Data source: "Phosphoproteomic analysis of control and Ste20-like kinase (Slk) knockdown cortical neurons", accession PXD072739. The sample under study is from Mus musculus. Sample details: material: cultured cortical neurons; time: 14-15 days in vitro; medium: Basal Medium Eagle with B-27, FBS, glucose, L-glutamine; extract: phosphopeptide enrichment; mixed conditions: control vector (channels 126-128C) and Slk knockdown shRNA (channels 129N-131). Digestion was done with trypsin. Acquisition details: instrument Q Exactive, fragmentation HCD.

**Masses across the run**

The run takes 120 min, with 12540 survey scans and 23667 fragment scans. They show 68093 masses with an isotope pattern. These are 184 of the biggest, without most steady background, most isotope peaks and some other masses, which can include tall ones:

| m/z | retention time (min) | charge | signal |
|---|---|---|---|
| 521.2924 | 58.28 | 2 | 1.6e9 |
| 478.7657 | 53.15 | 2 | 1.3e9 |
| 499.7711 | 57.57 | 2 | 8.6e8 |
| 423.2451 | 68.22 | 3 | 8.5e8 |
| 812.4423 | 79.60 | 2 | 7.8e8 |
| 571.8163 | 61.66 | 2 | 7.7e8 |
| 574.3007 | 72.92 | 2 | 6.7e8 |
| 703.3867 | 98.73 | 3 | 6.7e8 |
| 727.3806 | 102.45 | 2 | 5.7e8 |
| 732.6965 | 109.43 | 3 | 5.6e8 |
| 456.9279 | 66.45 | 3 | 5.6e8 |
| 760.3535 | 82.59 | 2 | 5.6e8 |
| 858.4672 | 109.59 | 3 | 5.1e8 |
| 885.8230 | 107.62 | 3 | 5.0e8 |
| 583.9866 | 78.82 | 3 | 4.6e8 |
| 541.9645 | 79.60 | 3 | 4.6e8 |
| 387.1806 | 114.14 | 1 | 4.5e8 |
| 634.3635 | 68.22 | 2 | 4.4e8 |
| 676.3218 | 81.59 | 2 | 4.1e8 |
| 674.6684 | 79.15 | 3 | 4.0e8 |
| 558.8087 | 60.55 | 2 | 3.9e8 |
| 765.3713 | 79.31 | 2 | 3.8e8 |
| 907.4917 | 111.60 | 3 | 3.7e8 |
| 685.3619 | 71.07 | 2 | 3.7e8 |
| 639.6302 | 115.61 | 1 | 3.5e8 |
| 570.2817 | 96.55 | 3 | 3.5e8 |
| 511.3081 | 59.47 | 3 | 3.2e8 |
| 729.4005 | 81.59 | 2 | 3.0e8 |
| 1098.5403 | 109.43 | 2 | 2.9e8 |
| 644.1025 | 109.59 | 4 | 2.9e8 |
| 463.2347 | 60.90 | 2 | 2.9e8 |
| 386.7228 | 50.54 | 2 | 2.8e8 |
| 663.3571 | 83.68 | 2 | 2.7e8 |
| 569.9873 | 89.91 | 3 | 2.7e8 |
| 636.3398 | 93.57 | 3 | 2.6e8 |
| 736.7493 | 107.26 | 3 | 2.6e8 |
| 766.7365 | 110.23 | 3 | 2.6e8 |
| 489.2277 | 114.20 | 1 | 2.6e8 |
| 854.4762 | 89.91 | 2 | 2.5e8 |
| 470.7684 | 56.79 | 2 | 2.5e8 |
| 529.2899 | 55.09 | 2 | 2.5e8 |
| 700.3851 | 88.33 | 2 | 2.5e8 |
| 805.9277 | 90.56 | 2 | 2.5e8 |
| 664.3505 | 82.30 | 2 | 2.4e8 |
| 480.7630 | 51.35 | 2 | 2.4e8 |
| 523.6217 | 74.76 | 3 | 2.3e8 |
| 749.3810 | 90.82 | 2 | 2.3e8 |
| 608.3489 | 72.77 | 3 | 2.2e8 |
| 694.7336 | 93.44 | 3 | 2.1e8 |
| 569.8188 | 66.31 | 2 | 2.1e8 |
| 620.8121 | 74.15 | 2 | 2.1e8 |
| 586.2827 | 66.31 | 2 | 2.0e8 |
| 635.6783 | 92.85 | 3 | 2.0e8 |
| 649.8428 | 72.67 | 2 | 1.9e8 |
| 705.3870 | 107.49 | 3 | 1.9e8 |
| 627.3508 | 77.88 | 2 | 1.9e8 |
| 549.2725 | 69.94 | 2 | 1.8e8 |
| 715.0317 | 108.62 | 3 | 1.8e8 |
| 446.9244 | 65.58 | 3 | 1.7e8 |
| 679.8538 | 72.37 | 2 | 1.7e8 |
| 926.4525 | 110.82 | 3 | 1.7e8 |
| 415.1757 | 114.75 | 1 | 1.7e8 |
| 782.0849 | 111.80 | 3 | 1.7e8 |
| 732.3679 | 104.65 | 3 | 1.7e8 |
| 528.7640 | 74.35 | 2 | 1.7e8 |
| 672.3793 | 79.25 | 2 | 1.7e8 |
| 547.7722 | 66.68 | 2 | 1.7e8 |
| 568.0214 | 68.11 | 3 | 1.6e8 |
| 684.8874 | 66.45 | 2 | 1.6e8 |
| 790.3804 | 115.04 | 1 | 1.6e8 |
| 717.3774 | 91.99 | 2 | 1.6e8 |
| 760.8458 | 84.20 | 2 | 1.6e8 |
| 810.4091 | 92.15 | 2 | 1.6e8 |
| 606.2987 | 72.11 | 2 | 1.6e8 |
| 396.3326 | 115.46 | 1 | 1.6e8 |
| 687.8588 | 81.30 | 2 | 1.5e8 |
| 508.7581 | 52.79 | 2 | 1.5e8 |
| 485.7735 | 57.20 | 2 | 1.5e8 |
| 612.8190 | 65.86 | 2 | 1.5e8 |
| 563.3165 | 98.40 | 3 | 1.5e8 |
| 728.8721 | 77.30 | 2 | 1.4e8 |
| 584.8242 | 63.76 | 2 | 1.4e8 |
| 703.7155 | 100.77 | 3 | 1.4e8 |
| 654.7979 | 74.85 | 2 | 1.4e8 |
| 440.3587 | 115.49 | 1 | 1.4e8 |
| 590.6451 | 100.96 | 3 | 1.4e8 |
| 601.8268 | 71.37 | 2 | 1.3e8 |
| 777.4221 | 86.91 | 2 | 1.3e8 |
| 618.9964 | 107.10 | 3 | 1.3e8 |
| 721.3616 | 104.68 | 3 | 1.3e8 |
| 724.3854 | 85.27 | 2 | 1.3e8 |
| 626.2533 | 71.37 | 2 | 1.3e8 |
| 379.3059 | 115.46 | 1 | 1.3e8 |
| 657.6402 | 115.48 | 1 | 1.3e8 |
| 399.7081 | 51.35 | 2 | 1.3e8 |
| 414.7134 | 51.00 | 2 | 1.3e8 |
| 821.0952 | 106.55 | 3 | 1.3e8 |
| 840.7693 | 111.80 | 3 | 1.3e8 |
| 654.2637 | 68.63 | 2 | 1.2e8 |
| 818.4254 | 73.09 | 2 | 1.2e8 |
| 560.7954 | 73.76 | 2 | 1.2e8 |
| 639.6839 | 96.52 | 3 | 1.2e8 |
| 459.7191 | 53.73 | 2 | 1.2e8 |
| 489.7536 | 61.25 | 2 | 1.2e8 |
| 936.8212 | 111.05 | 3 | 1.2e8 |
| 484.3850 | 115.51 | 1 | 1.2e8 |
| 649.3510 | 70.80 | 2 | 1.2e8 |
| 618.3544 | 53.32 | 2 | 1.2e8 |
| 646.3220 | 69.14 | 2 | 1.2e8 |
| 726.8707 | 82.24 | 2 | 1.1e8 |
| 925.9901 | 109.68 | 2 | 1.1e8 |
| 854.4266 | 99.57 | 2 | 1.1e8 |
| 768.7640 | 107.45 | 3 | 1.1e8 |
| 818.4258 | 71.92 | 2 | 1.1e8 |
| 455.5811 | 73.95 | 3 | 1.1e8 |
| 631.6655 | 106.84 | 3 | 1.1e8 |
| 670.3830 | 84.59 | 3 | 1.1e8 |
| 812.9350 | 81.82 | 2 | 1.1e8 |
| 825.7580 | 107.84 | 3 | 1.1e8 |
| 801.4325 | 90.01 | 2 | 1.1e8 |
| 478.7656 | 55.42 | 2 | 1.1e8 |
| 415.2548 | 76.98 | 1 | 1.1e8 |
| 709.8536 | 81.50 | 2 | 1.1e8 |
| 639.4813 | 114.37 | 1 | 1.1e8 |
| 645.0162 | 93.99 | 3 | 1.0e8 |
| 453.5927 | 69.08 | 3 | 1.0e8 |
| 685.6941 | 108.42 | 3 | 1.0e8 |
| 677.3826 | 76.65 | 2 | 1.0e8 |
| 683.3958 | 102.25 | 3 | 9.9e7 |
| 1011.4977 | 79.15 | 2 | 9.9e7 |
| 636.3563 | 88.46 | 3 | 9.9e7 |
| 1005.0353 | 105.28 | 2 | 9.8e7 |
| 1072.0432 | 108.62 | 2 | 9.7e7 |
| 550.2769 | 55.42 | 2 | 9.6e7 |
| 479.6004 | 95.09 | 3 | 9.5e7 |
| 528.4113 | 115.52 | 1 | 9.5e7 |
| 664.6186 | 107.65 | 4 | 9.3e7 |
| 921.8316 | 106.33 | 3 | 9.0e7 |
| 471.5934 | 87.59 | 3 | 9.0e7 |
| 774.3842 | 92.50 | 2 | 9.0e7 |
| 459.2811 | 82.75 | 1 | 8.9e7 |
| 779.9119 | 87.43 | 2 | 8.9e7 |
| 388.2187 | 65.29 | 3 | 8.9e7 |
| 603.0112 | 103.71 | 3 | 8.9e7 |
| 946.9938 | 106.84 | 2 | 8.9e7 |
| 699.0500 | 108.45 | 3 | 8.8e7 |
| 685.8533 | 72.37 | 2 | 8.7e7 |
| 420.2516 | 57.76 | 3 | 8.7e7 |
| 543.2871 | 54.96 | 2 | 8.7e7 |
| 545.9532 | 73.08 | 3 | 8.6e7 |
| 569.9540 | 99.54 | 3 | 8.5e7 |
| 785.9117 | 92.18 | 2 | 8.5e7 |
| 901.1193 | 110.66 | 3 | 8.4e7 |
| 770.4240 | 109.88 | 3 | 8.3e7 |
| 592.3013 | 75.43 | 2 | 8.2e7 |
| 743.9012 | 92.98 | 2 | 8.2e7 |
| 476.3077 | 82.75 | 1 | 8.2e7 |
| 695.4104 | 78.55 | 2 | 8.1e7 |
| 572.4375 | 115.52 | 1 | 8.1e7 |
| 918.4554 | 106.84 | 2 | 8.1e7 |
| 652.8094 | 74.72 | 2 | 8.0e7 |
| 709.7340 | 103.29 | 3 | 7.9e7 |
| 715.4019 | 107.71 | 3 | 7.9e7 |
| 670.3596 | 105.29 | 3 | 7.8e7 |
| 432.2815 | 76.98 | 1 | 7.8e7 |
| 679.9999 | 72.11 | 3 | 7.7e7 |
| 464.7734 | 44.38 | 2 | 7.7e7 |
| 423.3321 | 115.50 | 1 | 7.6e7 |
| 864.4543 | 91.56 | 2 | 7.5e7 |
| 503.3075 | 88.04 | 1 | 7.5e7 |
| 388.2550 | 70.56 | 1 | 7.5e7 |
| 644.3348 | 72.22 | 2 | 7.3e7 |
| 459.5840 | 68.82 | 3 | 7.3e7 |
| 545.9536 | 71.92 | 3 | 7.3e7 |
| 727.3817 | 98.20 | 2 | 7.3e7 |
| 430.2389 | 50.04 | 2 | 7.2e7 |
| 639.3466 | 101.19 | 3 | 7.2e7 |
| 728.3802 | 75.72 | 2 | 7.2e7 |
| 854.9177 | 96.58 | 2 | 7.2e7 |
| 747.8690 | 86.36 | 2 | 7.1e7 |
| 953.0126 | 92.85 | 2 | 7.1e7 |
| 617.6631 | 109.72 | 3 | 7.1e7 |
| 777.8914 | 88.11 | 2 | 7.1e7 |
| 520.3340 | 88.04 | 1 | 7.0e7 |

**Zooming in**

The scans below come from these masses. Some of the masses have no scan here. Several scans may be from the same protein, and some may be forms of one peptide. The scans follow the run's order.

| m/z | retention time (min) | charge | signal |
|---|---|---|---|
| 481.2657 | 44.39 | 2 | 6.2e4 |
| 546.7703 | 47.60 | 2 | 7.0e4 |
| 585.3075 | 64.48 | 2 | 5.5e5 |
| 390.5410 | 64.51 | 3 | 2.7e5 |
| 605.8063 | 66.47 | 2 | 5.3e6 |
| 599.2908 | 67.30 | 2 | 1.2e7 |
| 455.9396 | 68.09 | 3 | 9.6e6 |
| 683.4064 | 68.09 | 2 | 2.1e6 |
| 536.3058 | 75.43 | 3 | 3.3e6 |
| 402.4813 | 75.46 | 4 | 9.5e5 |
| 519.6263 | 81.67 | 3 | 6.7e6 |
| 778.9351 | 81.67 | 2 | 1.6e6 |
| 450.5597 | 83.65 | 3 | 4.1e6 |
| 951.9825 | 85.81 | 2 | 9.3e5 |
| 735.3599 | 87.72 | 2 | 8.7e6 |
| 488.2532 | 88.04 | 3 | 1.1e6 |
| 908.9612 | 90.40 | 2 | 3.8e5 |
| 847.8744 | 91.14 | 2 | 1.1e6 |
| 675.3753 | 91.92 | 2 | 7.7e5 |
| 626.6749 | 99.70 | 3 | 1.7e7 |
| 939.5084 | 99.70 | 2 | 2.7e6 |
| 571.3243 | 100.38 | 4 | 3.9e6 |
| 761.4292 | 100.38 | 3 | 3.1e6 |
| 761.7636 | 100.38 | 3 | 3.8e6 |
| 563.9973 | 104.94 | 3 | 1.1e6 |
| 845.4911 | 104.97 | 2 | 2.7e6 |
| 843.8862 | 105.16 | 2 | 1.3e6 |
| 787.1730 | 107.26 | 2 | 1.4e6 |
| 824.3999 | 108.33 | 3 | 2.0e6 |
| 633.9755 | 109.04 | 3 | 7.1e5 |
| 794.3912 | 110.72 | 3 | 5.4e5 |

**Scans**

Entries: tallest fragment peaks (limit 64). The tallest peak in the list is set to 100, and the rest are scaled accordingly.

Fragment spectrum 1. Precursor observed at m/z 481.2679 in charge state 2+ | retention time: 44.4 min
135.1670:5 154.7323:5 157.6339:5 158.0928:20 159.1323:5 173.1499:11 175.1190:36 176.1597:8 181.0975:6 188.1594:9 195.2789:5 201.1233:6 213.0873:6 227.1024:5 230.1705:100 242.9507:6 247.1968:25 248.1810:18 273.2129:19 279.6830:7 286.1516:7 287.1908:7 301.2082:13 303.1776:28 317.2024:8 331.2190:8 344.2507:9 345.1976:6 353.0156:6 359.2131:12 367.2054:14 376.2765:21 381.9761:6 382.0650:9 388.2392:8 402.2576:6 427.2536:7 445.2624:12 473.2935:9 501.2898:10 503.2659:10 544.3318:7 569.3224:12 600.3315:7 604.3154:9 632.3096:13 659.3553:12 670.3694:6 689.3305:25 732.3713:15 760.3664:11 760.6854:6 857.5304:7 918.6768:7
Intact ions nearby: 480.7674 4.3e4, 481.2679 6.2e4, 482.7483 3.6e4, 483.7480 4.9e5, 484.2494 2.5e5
Peak labels: {"y1": 175.1190, "y2": 303.1776, "b1": 301.2082, "b2": 388.2392, "b3": 445.2624, "b4": 544.3318, "b5": 659.3553, "y1-NH3": 158.0928, "y2-NH3": 286.1516, "b3-H2O": 427.2536, "a1": 273.2129, "tag ion": 230.1705}
Putative IDs:
1. (+229.16)-ASGVDQR: likely, 80%
2. other: long shot, 20%
Protein: Microtubule-associated protein 6 (Map6, Q7TSJ2), if the peptide is right

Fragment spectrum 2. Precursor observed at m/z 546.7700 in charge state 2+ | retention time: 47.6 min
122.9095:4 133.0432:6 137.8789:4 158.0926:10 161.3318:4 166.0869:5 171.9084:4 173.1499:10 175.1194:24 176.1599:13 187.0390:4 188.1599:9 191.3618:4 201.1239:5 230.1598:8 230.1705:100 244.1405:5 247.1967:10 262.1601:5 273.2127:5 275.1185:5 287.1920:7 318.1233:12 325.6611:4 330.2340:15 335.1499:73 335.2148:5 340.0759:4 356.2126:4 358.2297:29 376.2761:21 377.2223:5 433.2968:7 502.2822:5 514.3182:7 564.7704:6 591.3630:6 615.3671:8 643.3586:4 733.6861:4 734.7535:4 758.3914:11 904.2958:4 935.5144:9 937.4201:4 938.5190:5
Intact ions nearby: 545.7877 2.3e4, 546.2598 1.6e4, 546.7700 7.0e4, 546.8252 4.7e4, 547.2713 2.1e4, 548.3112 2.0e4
Peak labels: {"y1": 175.1194, "y2": 335.1499, "b1": 358.2297, "b3": 514.3182, "b4": 643.3586, "b5": 758.3914, "y1-NH3": 158.0926, "y2-NH3": 318.1233, "a1": 330.2340, "a4": 615.3671, "imm C(cam)": 133.0432, "tag ion": 230.1705}
Putative IDs:
1. (+229.16)-QVGEDC(+57.02)R: likely, 70%
2. other: long shot, 30%
Protein: Septin-6 (Septin6, Q9R1T4), if the peptide is right

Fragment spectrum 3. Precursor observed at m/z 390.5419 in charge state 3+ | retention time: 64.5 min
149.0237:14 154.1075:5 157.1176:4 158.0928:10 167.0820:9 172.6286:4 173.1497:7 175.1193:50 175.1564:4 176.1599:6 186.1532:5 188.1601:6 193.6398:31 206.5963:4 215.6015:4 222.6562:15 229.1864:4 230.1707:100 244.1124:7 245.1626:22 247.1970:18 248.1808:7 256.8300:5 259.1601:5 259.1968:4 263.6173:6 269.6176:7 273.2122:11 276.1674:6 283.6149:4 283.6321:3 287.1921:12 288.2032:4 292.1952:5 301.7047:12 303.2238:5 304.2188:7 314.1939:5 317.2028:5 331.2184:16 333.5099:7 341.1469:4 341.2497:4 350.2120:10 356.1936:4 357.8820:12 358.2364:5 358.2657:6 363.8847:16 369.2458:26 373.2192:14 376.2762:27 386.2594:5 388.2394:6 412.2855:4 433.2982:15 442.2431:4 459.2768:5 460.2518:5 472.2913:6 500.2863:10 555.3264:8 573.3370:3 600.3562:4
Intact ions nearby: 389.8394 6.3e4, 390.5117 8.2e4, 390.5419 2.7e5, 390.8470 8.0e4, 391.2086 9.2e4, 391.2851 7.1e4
Peak labels: {"y1": 175.1193, "y2": 276.1674, "y3": 373.2192, "b1²⁺": 193.6398, "b2²⁺": 259.1601, "y1-NH3": 158.0928, "y3-NH3": 356.1936, "y4-H3PO4": 442.2431, "y5-H3PO4": 555.3264, "b2-NH3": 500.2863, "b4-H3PO4²⁺": 350.2120, "parent-H3PO4³⁺": 357.8820, "tag ion": 230.1707}
Putative IDs:
1. (+229.16)-RMLS(+79.97)PTR: near certain, 99%
Protein: Protein turtle homolog B (Igsf9b, E9PZ19)

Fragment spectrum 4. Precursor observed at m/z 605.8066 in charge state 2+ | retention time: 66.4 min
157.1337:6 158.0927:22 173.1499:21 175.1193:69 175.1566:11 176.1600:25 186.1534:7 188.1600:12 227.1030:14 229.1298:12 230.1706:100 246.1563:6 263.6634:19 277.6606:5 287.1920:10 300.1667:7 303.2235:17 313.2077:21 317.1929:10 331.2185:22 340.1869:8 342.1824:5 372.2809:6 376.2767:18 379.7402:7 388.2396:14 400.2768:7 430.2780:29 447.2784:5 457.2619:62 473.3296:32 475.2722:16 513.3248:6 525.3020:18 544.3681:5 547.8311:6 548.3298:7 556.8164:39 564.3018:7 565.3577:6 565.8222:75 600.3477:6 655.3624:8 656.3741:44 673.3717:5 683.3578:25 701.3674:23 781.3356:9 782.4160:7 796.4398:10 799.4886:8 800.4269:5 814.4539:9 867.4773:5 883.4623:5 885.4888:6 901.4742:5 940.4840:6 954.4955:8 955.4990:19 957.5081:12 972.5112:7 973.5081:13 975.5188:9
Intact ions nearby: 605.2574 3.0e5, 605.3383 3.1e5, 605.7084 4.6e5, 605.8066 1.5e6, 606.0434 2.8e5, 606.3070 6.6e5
Peak labels: {"y1": 175.1193, "y2": 246.1563, "y3": 317.1929, "y4": 430.2780, "y6": 656.3741, "b1": 331.2185, "b2": 388.2396, "b5": 781.3356, "y1-NH3": 158.0927, "y2-NH3": 229.1298, "y3-NH3": 300.1667, "y8-H3PO4": 782.4160, "b3-H3PO4": 457.2619, "b5-H3PO4": 683.3578, "b6-H3PO4": 796.4398, "b7-H3PO4": 867.4773, "a1": 303.2235, "parent-H3PO4²⁺": 556.8164, "internal PEL": 340.1869, "tag ion": 230.1706}
Putative IDs:
1. (+229.16)-TGS(+79.97)PELAAR: near certain, 99%
Protein: Protein turtle homolog B (Igsf9b, E9PZ19)

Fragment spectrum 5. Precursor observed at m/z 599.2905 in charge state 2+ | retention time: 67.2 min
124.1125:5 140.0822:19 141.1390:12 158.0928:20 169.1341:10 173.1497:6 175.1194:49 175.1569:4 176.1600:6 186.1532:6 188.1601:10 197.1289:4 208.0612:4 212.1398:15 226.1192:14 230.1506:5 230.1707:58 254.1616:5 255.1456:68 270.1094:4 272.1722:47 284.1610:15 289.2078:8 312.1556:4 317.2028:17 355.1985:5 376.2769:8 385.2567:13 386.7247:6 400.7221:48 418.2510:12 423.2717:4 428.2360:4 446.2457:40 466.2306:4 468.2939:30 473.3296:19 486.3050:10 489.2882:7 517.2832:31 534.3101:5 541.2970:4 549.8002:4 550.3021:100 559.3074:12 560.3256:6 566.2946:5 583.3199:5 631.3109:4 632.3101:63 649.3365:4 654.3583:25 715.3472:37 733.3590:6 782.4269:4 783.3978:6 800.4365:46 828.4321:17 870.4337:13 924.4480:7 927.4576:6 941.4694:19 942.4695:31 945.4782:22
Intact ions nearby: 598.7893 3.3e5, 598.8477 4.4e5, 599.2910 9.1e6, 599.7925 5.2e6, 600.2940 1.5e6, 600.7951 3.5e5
Peak labels: {"y1": 175.1194, "y2": 272.1722, "y3": 385.2567, "b1": 317.2028, "b2": 446.2457, "b3": 517.2832, "b4": 632.3101, "y1-NH3": 158.0928, "y2-H2O": 254.1616, "y2-NH3": 255.1456, "y4-H3PO4": 468.2939, "y5-H3PO4": 583.3199, "y6-H3PO4": 654.3583, "y7-H3PO4": 783.3978, "b2-H2O": 428.2360, "b5-H3PO4": 715.3472, "b6-H3PO4": 828.4321, "a1": 289.2078, "a2": 418.2510, "a3": 489.2882, "parent-H3PO4²⁺": 550.3021, "tag ion": 230.1707}
Putative IDs:
1. (+229.16)-SEADT(+79.97)LPR: near certain, 99%
Protein: Hepatic and glial cell adhesion molecule (Hepacam, Q640R3)

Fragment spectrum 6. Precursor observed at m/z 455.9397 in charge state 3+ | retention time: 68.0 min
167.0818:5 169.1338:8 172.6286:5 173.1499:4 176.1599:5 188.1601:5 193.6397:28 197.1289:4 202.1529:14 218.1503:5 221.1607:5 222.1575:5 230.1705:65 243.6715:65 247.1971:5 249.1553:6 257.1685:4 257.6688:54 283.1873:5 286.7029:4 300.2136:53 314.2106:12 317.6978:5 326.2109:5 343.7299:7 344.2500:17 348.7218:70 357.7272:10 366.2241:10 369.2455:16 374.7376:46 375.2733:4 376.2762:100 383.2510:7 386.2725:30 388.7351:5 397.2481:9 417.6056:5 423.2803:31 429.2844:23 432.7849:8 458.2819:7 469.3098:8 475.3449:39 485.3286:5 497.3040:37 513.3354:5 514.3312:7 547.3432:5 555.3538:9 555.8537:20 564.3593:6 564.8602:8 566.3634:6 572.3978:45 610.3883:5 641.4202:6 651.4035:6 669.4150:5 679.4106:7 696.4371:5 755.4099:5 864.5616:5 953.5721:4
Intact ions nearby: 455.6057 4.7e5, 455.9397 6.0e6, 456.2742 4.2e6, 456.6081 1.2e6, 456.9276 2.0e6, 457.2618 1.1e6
Peak labels: {"y1": 376.2762, "y2": 475.3449, "y3": 572.3978, "y3²⁺": 286.7029, "b1": 386.2725, "b1²⁺": 193.6397, "b2": 514.3312, "b2²⁺": 257.6688, "b3²⁺": 314.2106, "y4-H3PO4": 641.4202, "b2-NH3": 497.3040, "b2-NH3²⁺": 249.1553, "b3-NH3": 610.3883, "b4-H3PO4": 696.4371, "b4-H3PO4²⁺": 348.7218, "b5-H3PO4²⁺": 397.2481, "parent-H3PO4³⁺": 423.2803, "internal PV-CO": 169.1338, "internal PV": 197.1289, "tag ion": 230.1705}
Putative IDs:
1. (+229.16)-RQIS(+79.97)PVK(+229.16): near certain, 99%
Protein: Tyrosyl-DNA phosphodiesterase 1 (Tdp1, Q8BJ37)

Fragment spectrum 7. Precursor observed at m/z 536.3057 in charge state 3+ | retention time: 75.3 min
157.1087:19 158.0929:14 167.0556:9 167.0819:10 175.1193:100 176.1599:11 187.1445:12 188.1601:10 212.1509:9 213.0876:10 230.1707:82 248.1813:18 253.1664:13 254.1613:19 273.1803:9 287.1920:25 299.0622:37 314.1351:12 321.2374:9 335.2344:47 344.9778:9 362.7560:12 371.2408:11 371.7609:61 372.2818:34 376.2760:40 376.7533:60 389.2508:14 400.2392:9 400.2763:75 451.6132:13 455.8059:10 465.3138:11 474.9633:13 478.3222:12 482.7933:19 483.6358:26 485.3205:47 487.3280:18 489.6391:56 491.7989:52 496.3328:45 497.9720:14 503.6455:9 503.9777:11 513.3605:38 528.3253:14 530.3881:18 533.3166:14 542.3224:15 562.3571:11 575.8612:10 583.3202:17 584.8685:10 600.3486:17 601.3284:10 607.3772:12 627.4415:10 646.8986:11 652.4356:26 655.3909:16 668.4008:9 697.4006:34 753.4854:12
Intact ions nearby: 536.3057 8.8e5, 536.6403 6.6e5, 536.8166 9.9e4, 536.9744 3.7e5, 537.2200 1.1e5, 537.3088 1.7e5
Peak labels: {"y1": 175.1193, "y4²⁺": 273.1803, "b1": 287.1920, "b2": 400.2763, "b3": 513.3605, "b4²⁺": 335.2344, "y1-H2O": 157.1087, "y1-NH3": 158.0929, "y4-NH3": 528.3253, "b4-NH3": 652.4356, "b5-H3PO4²⁺": 376.7533, "b7-H3PO4²⁺": 482.7933, "b8-H3PO4²⁺": 533.3166, "a2": 372.2818, "parent-H3PO4³⁺": 503.6455, "internal PDT": 314.1351, "internal TIR": 371.2408, "internal PDTIR": 583.3202, "tag ion": 230.1707, "parent-H3PO4³⁺ M+1": 503.9777}
Putative IDs:
1. (+229.16)-GILRT(+79.97)PDTIRR: very likely, 95%
Protein: Clathrin heavy chain 1 (Cltc, Q68FD5)

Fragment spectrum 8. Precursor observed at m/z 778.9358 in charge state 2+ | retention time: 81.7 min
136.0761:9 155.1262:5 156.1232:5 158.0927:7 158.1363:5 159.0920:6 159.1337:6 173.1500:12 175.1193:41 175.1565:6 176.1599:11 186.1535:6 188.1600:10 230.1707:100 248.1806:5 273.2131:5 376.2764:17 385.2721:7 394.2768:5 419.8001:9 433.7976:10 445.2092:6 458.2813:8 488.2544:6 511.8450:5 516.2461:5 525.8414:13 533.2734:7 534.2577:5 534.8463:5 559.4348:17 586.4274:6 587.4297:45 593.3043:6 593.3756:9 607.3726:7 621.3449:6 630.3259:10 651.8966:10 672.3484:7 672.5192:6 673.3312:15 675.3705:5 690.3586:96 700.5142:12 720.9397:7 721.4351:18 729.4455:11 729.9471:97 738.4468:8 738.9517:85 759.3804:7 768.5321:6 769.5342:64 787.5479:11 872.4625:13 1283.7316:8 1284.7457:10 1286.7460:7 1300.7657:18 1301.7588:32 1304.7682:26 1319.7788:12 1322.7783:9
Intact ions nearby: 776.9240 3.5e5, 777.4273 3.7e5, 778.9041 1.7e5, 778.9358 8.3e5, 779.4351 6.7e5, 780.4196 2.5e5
Peak labels: {"y1": 175.1193, "y5": 593.3043, "y6": 690.3586, "b1": 587.4297, "b2": 700.5142, "y1-NH3": 158.0927, "y6-H2O": 672.3484, "y6-NH3": 673.3312, "y7-H3PO4": 759.3804, "y8-H3PO4": 872.4625, "b3-H3PO4": 769.5342, "b4-H3PO4²⁺": 433.7976, "b6-H3PO4²⁺": 525.8414, "b7-H3PO4²⁺": 607.3726, "a1": 559.4348, "a2": 672.5192, "parent-H3PO4²⁺": 729.9471, "internal PPSY": 445.2092, "internal PPSYA": 516.2461, "imm Y": 136.0761, "tag ion": 230.1707}
Putative IDs:
1. (+229.16)-K(+229.16)IS(+79.97)PPSYAR: near certain, 99%
Protein: CLK4-associating serine/arginine rich protein (Clasrp, Q8CFC7)

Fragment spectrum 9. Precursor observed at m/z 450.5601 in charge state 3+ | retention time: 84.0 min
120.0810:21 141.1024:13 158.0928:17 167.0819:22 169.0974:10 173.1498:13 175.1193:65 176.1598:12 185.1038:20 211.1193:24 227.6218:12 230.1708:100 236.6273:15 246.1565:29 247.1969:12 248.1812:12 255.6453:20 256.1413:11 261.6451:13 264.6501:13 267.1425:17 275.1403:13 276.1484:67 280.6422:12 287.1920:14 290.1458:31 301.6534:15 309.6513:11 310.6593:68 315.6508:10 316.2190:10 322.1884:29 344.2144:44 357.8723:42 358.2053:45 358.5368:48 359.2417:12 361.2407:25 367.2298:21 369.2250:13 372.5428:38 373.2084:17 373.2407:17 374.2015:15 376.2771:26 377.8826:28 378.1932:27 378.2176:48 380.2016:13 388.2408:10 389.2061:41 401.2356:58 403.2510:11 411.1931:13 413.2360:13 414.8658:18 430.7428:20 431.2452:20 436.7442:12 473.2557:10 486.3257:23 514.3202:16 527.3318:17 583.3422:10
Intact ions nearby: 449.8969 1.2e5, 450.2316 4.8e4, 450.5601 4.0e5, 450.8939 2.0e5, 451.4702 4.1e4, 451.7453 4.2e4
Peak labels: no assignments
Putative IDs: no confident match

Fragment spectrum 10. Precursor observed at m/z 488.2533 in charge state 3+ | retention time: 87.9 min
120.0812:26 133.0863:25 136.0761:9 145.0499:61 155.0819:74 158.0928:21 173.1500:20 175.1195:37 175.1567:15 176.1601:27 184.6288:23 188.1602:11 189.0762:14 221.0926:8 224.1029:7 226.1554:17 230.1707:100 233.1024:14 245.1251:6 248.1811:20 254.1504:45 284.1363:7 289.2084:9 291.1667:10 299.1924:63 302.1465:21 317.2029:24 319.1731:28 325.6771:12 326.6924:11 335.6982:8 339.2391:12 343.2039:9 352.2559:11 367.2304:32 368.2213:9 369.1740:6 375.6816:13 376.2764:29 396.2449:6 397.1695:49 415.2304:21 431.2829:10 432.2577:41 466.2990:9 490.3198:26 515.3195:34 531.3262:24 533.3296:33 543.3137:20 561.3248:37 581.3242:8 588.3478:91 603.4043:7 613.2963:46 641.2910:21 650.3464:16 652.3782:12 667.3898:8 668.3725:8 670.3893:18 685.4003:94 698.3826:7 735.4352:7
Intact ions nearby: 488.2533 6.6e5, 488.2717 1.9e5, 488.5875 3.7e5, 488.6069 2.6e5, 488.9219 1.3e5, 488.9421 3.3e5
Peak labels: {"y1": 175.1195, "y3": 319.1731, "y4": 432.2577, "y5": 531.3262, "y6": 588.3478, "y7": 685.4003, "y7²⁺": 343.2039, "b1": 397.1695, "b3": 641.2910, "y1-NH3": 158.0928, "y2-NH3": 245.1251, "y3-NH3": 302.1465, "y4-NH3": 415.2304, "y7-H2O": 667.3898, "y7-NH3": 668.3725, "b2-H3PO4": 396.2449, "b3-H3PO4": 543.3137, "a1": 369.1740, "a3": 613.2963, "internal PGV": 254.1504, "imm F": 120.0812, "tag ion": 230.1707}
Putative IDs:
1. (+229.16)-S(+79.97)PFHPGVLGSR: near certain, 99%
Protein: Uncharacterized protein KIAA1671 (Kiaa1671, Q8BRV5)

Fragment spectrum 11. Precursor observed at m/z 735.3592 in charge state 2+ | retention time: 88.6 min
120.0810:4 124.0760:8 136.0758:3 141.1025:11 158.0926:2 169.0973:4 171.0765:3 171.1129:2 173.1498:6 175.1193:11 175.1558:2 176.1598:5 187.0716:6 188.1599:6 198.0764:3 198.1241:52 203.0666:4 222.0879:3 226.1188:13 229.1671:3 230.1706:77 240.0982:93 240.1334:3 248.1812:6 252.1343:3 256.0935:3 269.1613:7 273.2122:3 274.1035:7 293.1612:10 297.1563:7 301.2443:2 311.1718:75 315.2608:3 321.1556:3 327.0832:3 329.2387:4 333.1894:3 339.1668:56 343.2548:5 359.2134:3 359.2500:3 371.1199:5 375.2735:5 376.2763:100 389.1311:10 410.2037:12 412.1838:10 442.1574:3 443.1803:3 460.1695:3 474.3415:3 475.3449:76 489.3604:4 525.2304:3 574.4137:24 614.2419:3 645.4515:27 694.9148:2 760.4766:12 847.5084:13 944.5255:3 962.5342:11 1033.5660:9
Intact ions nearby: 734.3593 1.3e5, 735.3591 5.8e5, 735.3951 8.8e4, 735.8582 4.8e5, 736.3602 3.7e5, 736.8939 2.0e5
Peak labels: {"y1": 376.2763, "y2": 475.3449, "y3": 574.4137, "y4": 645.4515, "y5": 760.4766, "y6": 847.5084, "y7": 962.5342, "y8": 1033.5660, "b2": 171.0765, "y1-NH3": 359.2500, "y7-H2O": 944.5255, "b3-H3PO4": 240.0982, "b4-H3PO4": 339.1668, "b5-H3PO4": 410.2037, "b6-H3PO4": 525.2304, "internal VA": 171.1129, "internal AD": 187.0716, "internal DS": 203.0666, "internal ADS-H2O": 256.0935, "internal ADS": 274.1035, "internal ADSD": 389.1311, "tag ion": 230.1706}
Putative IDs:
1. (+42.01)-AGS(+79.97)VADSDAVVK(+229.16): near certain, 99%
Protein: Galectin-related protein (Lgalsl, Q8VED9)

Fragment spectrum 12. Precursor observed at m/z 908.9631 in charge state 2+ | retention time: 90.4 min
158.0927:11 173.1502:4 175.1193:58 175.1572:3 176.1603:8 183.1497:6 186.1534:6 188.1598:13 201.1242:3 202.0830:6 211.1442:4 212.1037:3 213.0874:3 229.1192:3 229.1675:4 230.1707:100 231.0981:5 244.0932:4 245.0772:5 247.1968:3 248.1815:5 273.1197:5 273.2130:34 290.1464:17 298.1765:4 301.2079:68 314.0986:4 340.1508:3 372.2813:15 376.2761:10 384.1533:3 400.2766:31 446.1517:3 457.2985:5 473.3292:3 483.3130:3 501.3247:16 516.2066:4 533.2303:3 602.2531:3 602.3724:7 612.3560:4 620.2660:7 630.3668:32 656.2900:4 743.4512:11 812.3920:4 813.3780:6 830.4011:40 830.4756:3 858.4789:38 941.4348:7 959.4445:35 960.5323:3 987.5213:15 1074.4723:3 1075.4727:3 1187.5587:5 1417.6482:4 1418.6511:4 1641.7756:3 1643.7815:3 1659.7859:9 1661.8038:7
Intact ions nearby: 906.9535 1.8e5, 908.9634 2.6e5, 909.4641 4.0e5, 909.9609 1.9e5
Peak labels: {"y1": 175.1193, "y2": 290.1464, "y4": 533.2303, "y5": 620.2660, "y7": 830.4011, "y8": 959.4445, "y9": 1074.4723, "y10": 1187.5587, "y12": 1417.6482, "b1": 301.2079, "b2": 400.2766, "b3": 501.3247, "b4": 630.3668, "b5": 743.4512, "b6": 858.4789, "b7": 987.5213, "y1-NH3": 158.0927, "y2-NH3": 273.1197, "y4-NH3": 516.2066, "y5-H2O": 602.2531, "y7-H2O": 812.3920, "y7-NH3": 813.3780, "y8-H2O": 941.4348, "b3-H2O": 483.3130, "b4-H2O": 612.3560, "a1": 273.2130, "a2": 372.2813, "a3": 473.3292, "a4": 602.3724, "internal PL-CO": 183.1497, "internal VT": 201.1242, "internal SN": 202.0830, "internal PL": 211.1442, "internal TE-H2O": 213.0874, "internal LN(+0.98)": 229.1192, "internal TE": 231.0981, "internal NE": 244.0932, "internal N(+0.98)E": 245.0772, "internal PLS": 298.1765, "internal SNED": 446.1517, "internal PLSNED": 656.2900, "tag ion": 230.1707, "y9 M+1": 1075.4727, "y12 M+1": 1418.6511}
Putative IDs:
1. (+229.16)-AVTELN(+0.98)EPLSNEDR: near certain, 99%
Protein: 14-3-3 protein eta (Ywhah, P68510)

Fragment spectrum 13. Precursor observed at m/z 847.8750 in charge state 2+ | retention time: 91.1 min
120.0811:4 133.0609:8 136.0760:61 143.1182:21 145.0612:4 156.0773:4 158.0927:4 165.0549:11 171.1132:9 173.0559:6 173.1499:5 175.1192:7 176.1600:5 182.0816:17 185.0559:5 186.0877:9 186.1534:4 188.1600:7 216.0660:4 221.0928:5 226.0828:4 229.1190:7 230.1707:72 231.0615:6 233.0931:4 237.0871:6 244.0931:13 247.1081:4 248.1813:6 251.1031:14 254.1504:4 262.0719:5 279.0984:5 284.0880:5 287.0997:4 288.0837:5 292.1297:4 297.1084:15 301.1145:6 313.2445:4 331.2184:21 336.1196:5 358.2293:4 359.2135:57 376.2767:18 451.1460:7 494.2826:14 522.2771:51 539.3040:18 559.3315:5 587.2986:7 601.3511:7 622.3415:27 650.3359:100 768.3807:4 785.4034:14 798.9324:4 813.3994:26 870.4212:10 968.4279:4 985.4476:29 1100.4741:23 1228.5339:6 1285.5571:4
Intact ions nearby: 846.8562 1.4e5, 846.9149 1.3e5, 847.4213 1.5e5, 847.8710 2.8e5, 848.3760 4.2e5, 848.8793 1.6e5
Peak labels: {"y1": 182.0816, "y2": 297.1084, "b1": 359.2135, "b2": 522.2771, "b3": 650.3359, "b4": 813.3994, "b5": 870.4212, "b6": 985.4476, "b7": 1100.4741, "b8": 1228.5339, "b9": 1285.5571, "y2-H2O": 279.0984, "b6-NH3": 968.4279, "a1": 331.2184, "a2": 494.2826, "a3": 622.3415, "a4": 785.4034, "internal GI-CO": 143.1182, "internal GD-CO": 145.0612, "internal QG-CO": 158.0927, "internal GI": 171.1132, "internal GD": 173.0559, "internal QG": 186.0877, "internal YG": 221.0928, "internal ID": 229.1190, "internal DD": 231.0615, "internal DQ": 244.0931, "internal GDD": 288.0837, "internal YQ": 292.1297, "internal DQG": 301.1145, "internal YGD": 336.1196, "internal YGDD": 451.1460, "imm Y": 136.0760, "tag ion": 230.1707}
Putative IDs:
1. (+229.16)-EYQYGDDQGIDY: near certain, 99%
Protein: Calponin-3 (Cnn3, Q9DAW9)

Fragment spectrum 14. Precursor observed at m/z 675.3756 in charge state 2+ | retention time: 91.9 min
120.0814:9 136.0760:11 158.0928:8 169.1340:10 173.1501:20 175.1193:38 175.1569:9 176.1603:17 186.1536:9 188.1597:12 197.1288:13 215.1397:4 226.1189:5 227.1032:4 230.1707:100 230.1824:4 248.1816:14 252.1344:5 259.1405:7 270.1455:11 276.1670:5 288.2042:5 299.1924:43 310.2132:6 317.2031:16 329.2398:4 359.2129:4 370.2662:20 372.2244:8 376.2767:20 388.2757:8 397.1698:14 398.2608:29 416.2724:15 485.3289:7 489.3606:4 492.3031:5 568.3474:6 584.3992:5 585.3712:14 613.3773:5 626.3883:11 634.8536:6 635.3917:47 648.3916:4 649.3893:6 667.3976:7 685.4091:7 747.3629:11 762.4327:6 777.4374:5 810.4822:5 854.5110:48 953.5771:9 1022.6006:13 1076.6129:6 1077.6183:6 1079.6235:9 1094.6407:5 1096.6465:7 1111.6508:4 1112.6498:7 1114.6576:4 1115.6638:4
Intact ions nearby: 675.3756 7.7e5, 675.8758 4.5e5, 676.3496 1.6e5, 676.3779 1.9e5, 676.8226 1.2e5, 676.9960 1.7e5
Peak labels: {"y1": 175.1193, "y2": 276.1670, "y5": 585.3712, "y8": 854.5110, "y9": 953.5771, "b1": 397.1698, "y1-NH3": 158.0928, "y2-NH3": 259.1405, "y3-NH3": 372.2244, "y5-NH3": 568.3474, "b2-H3PO4": 398.2608, "b5-H3PO4": 667.3976, "b5-H2O": 747.3629, "parent-H3PO4²⁺": 626.3883, "internal PAT-H2O": 252.1344, "internal PAT": 270.1455, "internal PVL": 310.2132, "tag ion": 230.1707}
Putative IDs:
1. (+229.16)-S(+79.97)VPATPVLTR: near certain, 99%
Protein: Coiled-coil domain-containing protein 120 (Ccdc120, A2AEV7)

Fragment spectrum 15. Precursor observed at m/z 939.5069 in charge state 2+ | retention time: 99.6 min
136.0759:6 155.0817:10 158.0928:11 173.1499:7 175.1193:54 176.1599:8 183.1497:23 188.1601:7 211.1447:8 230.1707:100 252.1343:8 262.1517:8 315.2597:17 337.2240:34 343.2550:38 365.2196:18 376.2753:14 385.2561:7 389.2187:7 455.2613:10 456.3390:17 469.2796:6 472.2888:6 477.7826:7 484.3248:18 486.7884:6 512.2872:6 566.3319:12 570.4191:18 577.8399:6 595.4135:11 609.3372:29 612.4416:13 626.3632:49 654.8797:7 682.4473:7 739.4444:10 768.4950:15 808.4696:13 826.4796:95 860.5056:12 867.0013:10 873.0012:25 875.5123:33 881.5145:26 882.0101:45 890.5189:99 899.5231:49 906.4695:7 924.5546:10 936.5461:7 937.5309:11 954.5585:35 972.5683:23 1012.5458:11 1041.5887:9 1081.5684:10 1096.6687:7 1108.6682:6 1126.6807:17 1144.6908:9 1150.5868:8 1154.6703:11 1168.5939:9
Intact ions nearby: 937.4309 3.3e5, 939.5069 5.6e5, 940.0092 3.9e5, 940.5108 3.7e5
Peak labels: {"y1": 175.1193, "y2": 262.1517, "y4": 472.2888, "y6": 626.3632, "y7": 739.4444, "y8": 826.4796, "y10": 1012.5458, "b1": 343.2550, "b2": 456.3390, "b3": 612.4416, "y1-NH3": 158.0928, "y4-NH3": 455.2613, "y5-NH3": 512.2872, "y6-NH3": 609.3372, "y8-H2O": 808.4696, "y11-H3PO4": 1081.5684, "y12-H3PO4": 1168.5939, "b3-NH3": 595.4135, "b4-NH3": 682.4473, "b5-H3PO4": 768.4950, "b7-H3PO4": 954.5585, "b7-H3PO4²⁺": 477.7826, "b8-H3PO4": 1041.5887, "b9-H3PO4": 1154.6703, "b9-H3PO4²⁺": 577.8399, "b11-H3PO4²⁺": 654.8797, "a1": 315.2597, "parent-H3PO4²⁺": 890.5189, "internal PG": 155.0817, "internal LP-CO": 183.1497, "internal LP": 211.1447, "internal PGP": 252.1343, "internal LPGP": 365.2196, "tag ion": 230.1707}
Putative IDs:
1. (+229.16)-LLRSS(+79.97)ADSLPGPISR: very likely, 90%
2. (+229.16)-LLRSSADS(+79.97)LPGPISR: long shot, 5%
Same sequence; the site is what is uncertain.
Protein: Nuclear receptor coactivator 5 (Ncoa5, Q91W39)

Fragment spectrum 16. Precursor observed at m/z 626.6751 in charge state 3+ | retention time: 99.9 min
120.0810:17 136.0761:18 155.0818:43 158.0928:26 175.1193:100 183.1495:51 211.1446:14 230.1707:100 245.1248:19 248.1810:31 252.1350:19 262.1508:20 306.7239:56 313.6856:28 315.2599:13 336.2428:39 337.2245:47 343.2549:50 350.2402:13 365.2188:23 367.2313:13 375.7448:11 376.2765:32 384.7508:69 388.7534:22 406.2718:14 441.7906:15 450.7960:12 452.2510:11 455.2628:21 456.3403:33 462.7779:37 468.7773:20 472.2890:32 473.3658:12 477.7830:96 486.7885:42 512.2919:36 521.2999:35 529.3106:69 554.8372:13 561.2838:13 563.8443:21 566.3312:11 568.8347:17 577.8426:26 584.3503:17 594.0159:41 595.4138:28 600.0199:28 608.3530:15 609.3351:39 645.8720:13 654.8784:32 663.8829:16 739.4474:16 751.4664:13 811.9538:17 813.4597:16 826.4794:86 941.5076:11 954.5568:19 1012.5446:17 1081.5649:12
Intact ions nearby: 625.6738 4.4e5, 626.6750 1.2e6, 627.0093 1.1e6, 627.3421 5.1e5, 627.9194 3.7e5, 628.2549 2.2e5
Same neutral mass as scan 15, at another charge and at about the same time. Recurring here: that scan's b1, b2, y1, y2, y4, y7, y8 and y10.
Peak labels: {"y1": 175.1193, "y2": 262.1508, "y4": 472.2890, "y5": 529.3106, "y6²⁺": 313.6856, "y7": 739.4474, "y8": 826.4794, "y9": 941.5076, "y10": 1012.5446, "b1": 343.2549, "b2": 456.3403, "b3²⁺": 306.7239, "b4²⁺": 350.2402, "y1-NH3": 158.0928, "y2-NH3": 245.1248, "y4-NH3": 455.2628, "y6-H2O": 608.3530, "y6-NH3": 609.3351, "y11-H3PO4": 1081.5649, "b3-NH3": 595.4138, "b5-H3PO4²⁺": 384.7508, "b7-H3PO4": 954.5568, "b7-H3PO4²⁺": 477.7830, "b8-H3PO4²⁺": 521.2999, "b8-H2O²⁺": 561.2838, "b9-H3PO4²⁺": 577.8426, "b11-H3PO4²⁺": 654.8784, "a1": 315.2599, "parent-H3PO4³⁺": 594.0159, "internal PG": 155.0818, "internal LP-CO": 183.1495, "internal LP": 211.1446, "internal PGP": 252.1350, "internal LPGP": 365.2188, "internal PGPIS": 452.2510, "tag ion": 230.1707}
Putative IDs:
1. (+229.16)-LLRSS(+79.97)ADSLPGPISR: very likely, 95%
Protein: Nuclear receptor coactivator 5 (Ncoa5, Q91W39)

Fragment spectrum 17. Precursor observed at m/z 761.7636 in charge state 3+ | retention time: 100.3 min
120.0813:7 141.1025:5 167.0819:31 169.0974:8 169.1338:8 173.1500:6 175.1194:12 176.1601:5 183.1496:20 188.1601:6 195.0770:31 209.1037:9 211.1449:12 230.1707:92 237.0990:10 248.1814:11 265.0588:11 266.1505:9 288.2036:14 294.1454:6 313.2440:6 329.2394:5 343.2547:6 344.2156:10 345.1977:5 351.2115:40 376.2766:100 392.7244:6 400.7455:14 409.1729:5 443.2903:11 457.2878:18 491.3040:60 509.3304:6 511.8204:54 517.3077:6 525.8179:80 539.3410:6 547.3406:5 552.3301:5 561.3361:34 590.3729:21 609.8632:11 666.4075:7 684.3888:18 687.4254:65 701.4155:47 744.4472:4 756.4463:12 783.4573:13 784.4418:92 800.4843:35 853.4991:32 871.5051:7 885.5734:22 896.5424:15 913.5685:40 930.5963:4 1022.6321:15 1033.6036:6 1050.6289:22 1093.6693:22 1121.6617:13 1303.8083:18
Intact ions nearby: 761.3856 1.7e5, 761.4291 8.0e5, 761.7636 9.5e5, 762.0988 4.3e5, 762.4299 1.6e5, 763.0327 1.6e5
Peak labels: {"y1": 376.2766, "y2": 491.3040, "y3": 590.3729, "y4": 687.4254, "y4²⁺": 344.2156, "b1": 343.2547, "b4": 701.4155, "b4²⁺": 351.2115, "b5": 800.4843, "b5²⁺": 400.7455, "b6": 913.5685, "b6²⁺": 457.2878, "b7": 1050.6289, "b7²⁺": 525.8179, "b8": 1121.6617, "b8²⁺": 561.3361, "b9²⁺": 609.8632, "b10²⁺": 666.4075, "y5-H3PO4": 756.4463, "y6-H3PO4": 853.4991, "b4-NH3": 684.3888, "b5-NH3": 783.4573, "b6-NH3": 896.5424, "b7-NH3": 1033.6036, "b7-NH3²⁺": 517.3077, "b8-H2O²⁺": 552.3301, "a6": 885.5734, "a7": 1022.6321, "a8": 1093.6693, "internal AP-CO": 141.1025, "internal AP": 169.0974, "internal PL-CO": 183.1496, "internal HA": 209.1037, "internal PL": 211.1449, "internal PS(+79.97)": 265.0588, "tag ion": 230.1707}
Putative IDs:
1. (+229.16)-LRSDVIHAPLPS(+79.97)PVDK(+229.16) at M+1: near certain, 99%
Protein: Sarcolemmal membrane-associated protein (Slmap, Q3URD3)

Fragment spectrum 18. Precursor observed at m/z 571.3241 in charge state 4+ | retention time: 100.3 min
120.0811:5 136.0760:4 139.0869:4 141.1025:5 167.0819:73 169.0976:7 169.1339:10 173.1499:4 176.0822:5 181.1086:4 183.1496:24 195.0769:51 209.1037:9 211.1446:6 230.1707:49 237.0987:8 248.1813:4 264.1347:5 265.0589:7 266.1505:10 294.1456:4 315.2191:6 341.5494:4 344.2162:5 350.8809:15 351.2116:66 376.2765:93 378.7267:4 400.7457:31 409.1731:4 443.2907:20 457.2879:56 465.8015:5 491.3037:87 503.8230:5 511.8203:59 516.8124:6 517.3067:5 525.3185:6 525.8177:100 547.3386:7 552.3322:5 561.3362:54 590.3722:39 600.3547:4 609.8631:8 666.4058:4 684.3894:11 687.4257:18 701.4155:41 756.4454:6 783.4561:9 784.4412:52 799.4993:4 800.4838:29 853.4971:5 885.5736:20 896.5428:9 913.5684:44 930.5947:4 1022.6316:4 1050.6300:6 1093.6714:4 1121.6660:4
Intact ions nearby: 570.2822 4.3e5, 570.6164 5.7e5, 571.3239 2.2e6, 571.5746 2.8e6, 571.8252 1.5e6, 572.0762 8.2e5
Peak labels: {"y1": 376.2765, "y2": 491.3037, "y3": 590.3722, "y4": 687.4257, "y4²⁺": 344.2162, "b4": 701.4155, "b4²⁺": 351.2116, "b5": 800.4838, "b5²⁺": 400.7457, "b6": 913.5684, "b6²⁺": 457.2879, "b7": 1050.6300, "b7²⁺": 525.8177, "b7³⁺": 350.8809, "b8": 1121.6660, "b8²⁺": 561.3362, "b9²⁺": 609.8631, "b10²⁺": 666.4058, "y5-H3PO4": 756.4454, "y5-H3PO4²⁺": 378.7267, "y6-H3PO4": 853.4971, "b4-NH3": 684.3894, "b5-NH3": 783.4561, "b6-NH3": 896.5428, "b7-H2O²⁺": 516.8124, "b7-NH3²⁺": 517.3067, "b8-H2O²⁺": 552.3322, "a6": 885.5736, "a7": 1022.6316, "a8": 1093.6714, "internal AP-CO": 141.1025, "internal AP": 169.0976, "internal HA-CO": 181.1086, "internal PL-CO": 183.1496, "internal HA": 209.1037, "internal PL": 211.1446, "internal PS(+79.97)": 265.0589, "tag ion": 230.1707}
Putative IDs:
1. (+229.16)-LRSDVIHAPLPS(+79.97)PVDK(+229.16): near certain, 99%
Protein: Sarcolemmal membrane-associated protein (Slmap, Q3URD3)

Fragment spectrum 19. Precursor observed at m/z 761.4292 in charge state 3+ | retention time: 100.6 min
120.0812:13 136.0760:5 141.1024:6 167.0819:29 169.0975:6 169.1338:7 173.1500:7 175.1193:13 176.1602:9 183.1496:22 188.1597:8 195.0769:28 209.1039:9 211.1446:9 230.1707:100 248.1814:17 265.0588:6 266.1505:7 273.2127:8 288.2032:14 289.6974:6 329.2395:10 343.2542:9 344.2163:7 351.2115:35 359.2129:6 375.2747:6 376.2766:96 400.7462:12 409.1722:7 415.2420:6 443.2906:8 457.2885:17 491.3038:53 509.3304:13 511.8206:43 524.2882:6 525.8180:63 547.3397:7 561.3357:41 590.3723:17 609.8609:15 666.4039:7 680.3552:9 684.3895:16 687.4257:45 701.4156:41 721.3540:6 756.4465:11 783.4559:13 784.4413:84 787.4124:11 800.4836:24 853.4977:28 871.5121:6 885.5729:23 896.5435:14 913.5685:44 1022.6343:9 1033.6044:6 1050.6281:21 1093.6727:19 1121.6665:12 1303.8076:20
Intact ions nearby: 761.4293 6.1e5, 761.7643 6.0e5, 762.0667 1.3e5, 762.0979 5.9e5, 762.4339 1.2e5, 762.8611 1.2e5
Same neutral mass as scan 18, at another charge and at about the same time. The peaks in common include that scan's b8²⁺, b9²⁺, b10²⁺, y1, y2, y3, y4 and y4²⁺.
Peak labels: {"y1": 376.2766, "y2": 491.3038, "y3": 590.3723, "y4": 687.4257, "y4²⁺": 344.2163, "b1": 343.2542, "b4": 701.4156, "b4²⁺": 351.2115, "b5": 800.4836, "b5²⁺": 400.7462, "b6": 913.5685, "b6²⁺": 457.2885, "b7": 1050.6281, "b7²⁺": 525.8180, "b8": 1121.6665, "b8²⁺": 561.3357, "b9²⁺": 609.8609, "b10²⁺": 666.4039, "y5-H3PO4": 756.4465, "y6-H3PO4": 853.4977, "b4-NH3": 684.3895, "b5-NH3": 783.4559, "b6-NH3": 896.5435, "b7-NH3": 1033.6044, "a6": 885.5729, "a7": 1022.6343, "a8": 1093.6727, "internal AP-CO": 141.1024, "internal AP": 169.0975, "internal PL-CO": 183.1496, "internal HA": 209.1039, "internal PL": 211.1446, "internal PS(+79.97)": 265.0588, "tag ion": 230.1707}
Putative IDs:
1. (+229.16)-LRSDVIHAPLPS(+79.97)PVDK(+229.16): near certain, 99%
Protein: Sarcolemmal membrane-associated protein (Slmap, Q3URD3)

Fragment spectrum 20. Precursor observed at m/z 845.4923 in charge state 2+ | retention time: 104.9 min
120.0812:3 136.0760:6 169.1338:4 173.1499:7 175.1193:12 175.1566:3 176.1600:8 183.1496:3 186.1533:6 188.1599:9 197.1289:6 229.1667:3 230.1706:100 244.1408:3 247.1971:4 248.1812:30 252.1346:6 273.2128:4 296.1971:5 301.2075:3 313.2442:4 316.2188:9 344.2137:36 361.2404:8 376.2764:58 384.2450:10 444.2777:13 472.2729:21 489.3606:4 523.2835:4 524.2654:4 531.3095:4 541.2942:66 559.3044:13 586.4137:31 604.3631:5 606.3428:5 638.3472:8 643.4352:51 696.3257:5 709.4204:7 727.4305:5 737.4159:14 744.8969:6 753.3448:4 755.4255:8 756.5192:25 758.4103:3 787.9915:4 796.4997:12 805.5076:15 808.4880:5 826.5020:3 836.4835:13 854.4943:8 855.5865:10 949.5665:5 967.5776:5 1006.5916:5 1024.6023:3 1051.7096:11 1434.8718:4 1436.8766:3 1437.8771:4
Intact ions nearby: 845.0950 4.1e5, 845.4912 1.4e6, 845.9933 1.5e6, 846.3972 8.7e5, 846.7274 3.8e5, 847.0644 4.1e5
Peak labels: {"y1": 376.2764, "y2": 489.3606, "y3": 586.4137, "y4": 643.4352, "y5": 756.5192, "y6": 855.5865, "y8": 1051.7096, "b1": 344.2137, "b2": 472.2729, "b3-H3PO4": 541.2942, "b4-H3PO4": 638.3472, "b5-H3PO4": 737.4159, "b7-H3PO4": 949.5665, "b8-H3PO4": 1006.5916, "a1": 316.2188, "a2": 444.2777, "parent-H3PO4²⁺": 796.4997, "parent-H2O²⁺": 836.4835, "internal PV-CO": 169.1338, "internal PV": 197.1289, "internal PVV": 296.1971, "tag ion": 230.1706}
Putative IDs:
1. (+229.16)-NQS(+79.97)PVVLGPIK(+229.16): near certain, 99%
Protein: Microtubule-associated protein 6 (Map6, Q7TSJ2)

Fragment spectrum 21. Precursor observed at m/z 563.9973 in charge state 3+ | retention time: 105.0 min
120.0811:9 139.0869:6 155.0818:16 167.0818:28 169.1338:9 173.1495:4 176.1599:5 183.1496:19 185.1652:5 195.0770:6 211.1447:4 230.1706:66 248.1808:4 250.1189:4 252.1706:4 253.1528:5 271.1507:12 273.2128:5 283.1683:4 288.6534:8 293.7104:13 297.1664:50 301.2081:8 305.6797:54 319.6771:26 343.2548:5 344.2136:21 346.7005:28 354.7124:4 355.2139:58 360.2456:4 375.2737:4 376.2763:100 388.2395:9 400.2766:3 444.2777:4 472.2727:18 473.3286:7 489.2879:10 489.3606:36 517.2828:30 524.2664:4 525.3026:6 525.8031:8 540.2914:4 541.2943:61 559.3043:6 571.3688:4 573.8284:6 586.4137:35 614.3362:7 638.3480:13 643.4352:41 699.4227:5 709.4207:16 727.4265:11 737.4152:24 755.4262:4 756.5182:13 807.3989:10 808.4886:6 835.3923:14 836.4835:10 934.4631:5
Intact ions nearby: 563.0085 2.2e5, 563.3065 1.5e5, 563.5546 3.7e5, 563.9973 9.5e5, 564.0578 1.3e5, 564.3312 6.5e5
The same neutral mass as scan 20, at another charge and at about the same time. Recurring here: scan 20's b1, b2, y1, y2, y3, y4 and y5.
Peak labels: {"y1": 376.2763, "y2": 489.3606, "y3": 586.4137, "y3²⁺": 293.7104, "y4": 643.4352, "y5": 756.5182, "b1": 344.2136, "b2": 472.2727, "b5": 835.3923, "b6": 934.4631, "b3-H3PO4": 541.2943, "b4-H3PO4": 638.3480, "b5-H3PO4": 737.4152, "b6-H3PO4": 836.4835, "a2": 444.2777, "a5": 807.3989, "tag ion": 230.1706}
Putative IDs:
1. (+229.16)-NQS(+79.97)PVVLGPIK(+229.16): near certain, 99%
Protein: Microtubule-associated protein 6 (Map6, Q7TSJ2)

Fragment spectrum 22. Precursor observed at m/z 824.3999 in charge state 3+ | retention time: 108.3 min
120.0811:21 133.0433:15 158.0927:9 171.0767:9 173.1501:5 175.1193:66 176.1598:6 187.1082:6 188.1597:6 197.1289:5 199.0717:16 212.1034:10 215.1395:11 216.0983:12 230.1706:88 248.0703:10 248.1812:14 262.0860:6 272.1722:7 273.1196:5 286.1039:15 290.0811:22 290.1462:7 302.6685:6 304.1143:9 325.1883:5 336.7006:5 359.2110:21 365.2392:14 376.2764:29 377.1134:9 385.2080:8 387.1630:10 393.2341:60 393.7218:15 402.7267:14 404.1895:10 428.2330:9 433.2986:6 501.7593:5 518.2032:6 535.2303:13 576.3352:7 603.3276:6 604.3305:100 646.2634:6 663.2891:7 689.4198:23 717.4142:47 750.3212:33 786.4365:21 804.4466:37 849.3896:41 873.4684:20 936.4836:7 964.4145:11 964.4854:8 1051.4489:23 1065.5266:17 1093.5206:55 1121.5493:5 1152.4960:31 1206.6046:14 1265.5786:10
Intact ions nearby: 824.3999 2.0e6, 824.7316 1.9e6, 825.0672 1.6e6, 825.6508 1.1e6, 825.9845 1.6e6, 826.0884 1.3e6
Peak labels: {"y1": 175.1193, "y2": 290.1462, "y3": 404.1895, "y4": 535.2303, "y5": 663.2891, "y6": 750.3212, "y7": 849.3896, "y8": 964.4145, "y9": 1051.4489, "y10": 1152.4960, "y11": 1265.5786, "b1": 393.2341, "b3": 604.3305, "b4": 717.4142, "b5": 804.4466, "b6": 964.4854, "b7": 1093.5206, "b8": 1206.6046, "y1-NH3": 158.0927, "y2-NH3": 273.1196, "y3-NH3": 387.1630, "y4-NH3": 518.2032, "y5-NH3": 646.2634, "b5-H2O": 786.4365, "a1": 365.2392, "a3": 576.3352, "a4": 689.4198, "a6": 936.4836, "a7": 1065.5266, "internal VS": 187.1082, "internal LT-H2O": 197.1289, "internal PN": 212.1034, "internal LT": 215.1395, "internal SQ": 216.0983, "internal SC(+57.02)": 248.0703, "internal C(+57.02)E-CO": 262.0860, "internal TSD-H2O": 286.1039, "internal C(+57.02)E": 290.0811, "internal TSD": 304.1143, "internal PNI": 325.1883, "internal SC(+57.02)E": 377.1134, "imm C(cam)": 133.0433, "tag ion": 230.1706}
Putative IDs:
1. (+229.16)-YPNISC(+57.02)ELLTSDVSQMNDR: near certain, 99%
Protein: Serine/threonine-protein phosphatase 6 regulatory subunit 3 (Ppp6r3, Q922D4)

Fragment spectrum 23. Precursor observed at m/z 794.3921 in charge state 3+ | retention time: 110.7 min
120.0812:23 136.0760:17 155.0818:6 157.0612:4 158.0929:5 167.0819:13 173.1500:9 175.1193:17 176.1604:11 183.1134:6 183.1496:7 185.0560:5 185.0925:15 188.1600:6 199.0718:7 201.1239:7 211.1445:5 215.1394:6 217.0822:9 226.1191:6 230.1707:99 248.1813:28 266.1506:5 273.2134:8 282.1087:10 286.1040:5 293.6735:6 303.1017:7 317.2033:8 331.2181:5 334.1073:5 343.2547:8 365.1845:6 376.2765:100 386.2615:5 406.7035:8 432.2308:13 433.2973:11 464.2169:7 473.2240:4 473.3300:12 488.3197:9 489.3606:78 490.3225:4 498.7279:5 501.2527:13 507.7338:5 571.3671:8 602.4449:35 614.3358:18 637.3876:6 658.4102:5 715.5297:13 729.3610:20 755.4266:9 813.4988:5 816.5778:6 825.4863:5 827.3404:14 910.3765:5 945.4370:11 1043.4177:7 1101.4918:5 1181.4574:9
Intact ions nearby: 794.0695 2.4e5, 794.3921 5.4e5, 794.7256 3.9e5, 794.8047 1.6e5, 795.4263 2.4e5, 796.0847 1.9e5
Peak labels: {"y1": 376.2765, "y2": 489.3606, "y3": 602.4449, "y4": 715.5297, "y5": 816.5778, "b1": 317.2033, "b2": 432.2308, "b5": 827.3404, "b7": 1043.4177, "b3-H3PO4": 501.2527, "b4-H3PO4": 614.3358, "b5-H3PO4": 729.3610, "b6-H2O": 910.3765, "b7-H3PO4": 945.4370, "internal DT-H2O": 199.0718, "internal TL": 215.1394, "internal DT": 217.0822, "internal SMD": 334.1073, "tag ion": 230.1707}
Putative IDs:
1. (+229.16)-SDS(+79.97)LDTDSSMDTTLILK(+229.16) at M+1: near certain, 99%
Protein: Centrosomal protein of 170 kDa (Cep170, Q6A065)

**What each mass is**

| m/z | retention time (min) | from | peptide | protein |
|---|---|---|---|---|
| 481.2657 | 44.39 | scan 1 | (+229.16)-ASGVDQR (uncertain) | Map6, if the peptide is right |
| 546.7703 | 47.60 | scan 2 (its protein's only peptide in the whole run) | (+229.16)-QVGEDC(+57.02)R (uncertain) | Septin6, if the peptide is right (rests on one peptide) |
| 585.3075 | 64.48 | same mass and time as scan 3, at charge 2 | (+229.16)-RMLS(+79.97)PTR | Igsf9b |
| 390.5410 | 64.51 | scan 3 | (+229.16)-RMLS(+79.97)PTR | Igsf9b |
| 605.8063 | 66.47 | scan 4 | (+229.16)-TGS(+79.97)PELAAR | Igsf9b |
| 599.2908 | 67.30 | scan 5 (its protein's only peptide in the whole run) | (+229.16)-SEADT(+79.97)LPR | Hepacam (rests on one peptide) |
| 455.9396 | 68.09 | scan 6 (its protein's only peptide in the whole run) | (+229.16)-RQIS(+79.97)PVK(+229.16) | Tdp1 (rests on one peptide) |
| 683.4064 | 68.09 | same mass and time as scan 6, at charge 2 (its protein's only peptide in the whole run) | (+229.16)-RQIS(+79.97)PVK(+229.16) | Tdp1 (rests on one peptide) |
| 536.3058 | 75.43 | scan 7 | (+229.16)-GILRT(+79.97)PDTIRR | Cltc |
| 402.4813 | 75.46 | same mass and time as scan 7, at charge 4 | (+229.16)-GILRT(+79.97)PDTIRR | Cltc |
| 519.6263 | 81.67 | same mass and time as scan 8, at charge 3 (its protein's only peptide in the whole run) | (+229.16)-K(+229.16)IS(+79.97)PPSYAR | Clasrp (rests on one peptide) |
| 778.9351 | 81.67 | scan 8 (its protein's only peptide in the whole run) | (+229.16)-K(+229.16)IS(+79.97)PPSYAR | Clasrp (rests on one peptide) |
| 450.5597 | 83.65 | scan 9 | not assigned | - |
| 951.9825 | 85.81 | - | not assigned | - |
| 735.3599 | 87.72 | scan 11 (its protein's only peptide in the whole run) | (+42.01)-AGS(+79.97)VADSDAVVK(+229.16) | Lgalsl (rests on one peptide) |
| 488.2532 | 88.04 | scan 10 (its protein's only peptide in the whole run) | (+229.16)-S(+79.97)PFHPGVLGSR | Kiaa1671 (rests on one peptide) |
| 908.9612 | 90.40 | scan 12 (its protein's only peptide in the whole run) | (+229.16)-AVTELN(+0.98)EPLSNEDR | Ywhah (rests on one peptide) |
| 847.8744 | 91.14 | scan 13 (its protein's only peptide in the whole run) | (+229.16)-EYQYGDDQGIDY | Cnn3 (rests on one peptide) |
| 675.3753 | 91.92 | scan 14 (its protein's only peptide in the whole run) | (+229.16)-S(+79.97)VPATPVLTR | Ccdc120 (rests on one peptide) |
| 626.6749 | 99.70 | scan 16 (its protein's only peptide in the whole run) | (+229.16)-LLRSS(+79.97)ADSLPGPISR | Ncoa5 (rests on one peptide) |
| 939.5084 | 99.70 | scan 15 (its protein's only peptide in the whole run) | (+229.16)-LLRSS(+79.97)ADSLPGPISR (site uncertain) | Ncoa5 (rests on one peptide) |
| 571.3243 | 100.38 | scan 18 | (+229.16)-LRSDVIHAPLPS(+79.97)PVDK(+229.16) | Slmap |
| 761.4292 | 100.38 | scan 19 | (+229.16)-LRSDVIHAPLPS(+79.97)PVDK(+229.16) | Slmap |
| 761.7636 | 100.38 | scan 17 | (+229.16)-LRSDVIHAPLPS(+79.97)PVDK(+229.16) at M+1 | Slmap |
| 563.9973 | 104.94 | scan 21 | (+229.16)-NQS(+79.97)PVVLGPIK(+229.16) | Map6 |
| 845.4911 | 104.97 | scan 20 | (+229.16)-NQS(+79.97)PVVLGPIK(+229.16) | Map6 |
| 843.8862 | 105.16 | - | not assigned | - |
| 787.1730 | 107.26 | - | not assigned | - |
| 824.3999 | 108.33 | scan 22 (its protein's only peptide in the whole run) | (+229.16)-YPNISC(+57.02)ELLTSDVSQMNDR | Ppp6r3 (rests on one peptide) |
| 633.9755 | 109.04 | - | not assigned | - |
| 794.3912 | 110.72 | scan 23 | (+229.16)-SDS(+79.97)LDTDSSMDTTLILK(+229.16) at M+1 | Cep170 |

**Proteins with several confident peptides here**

- Scans 3 and 4: 2 peptides of Protein turtle homolog B (Igsf9b, E9PZ19). These scans cover residues 807-813 and 1213-1221 of its 1328 residues.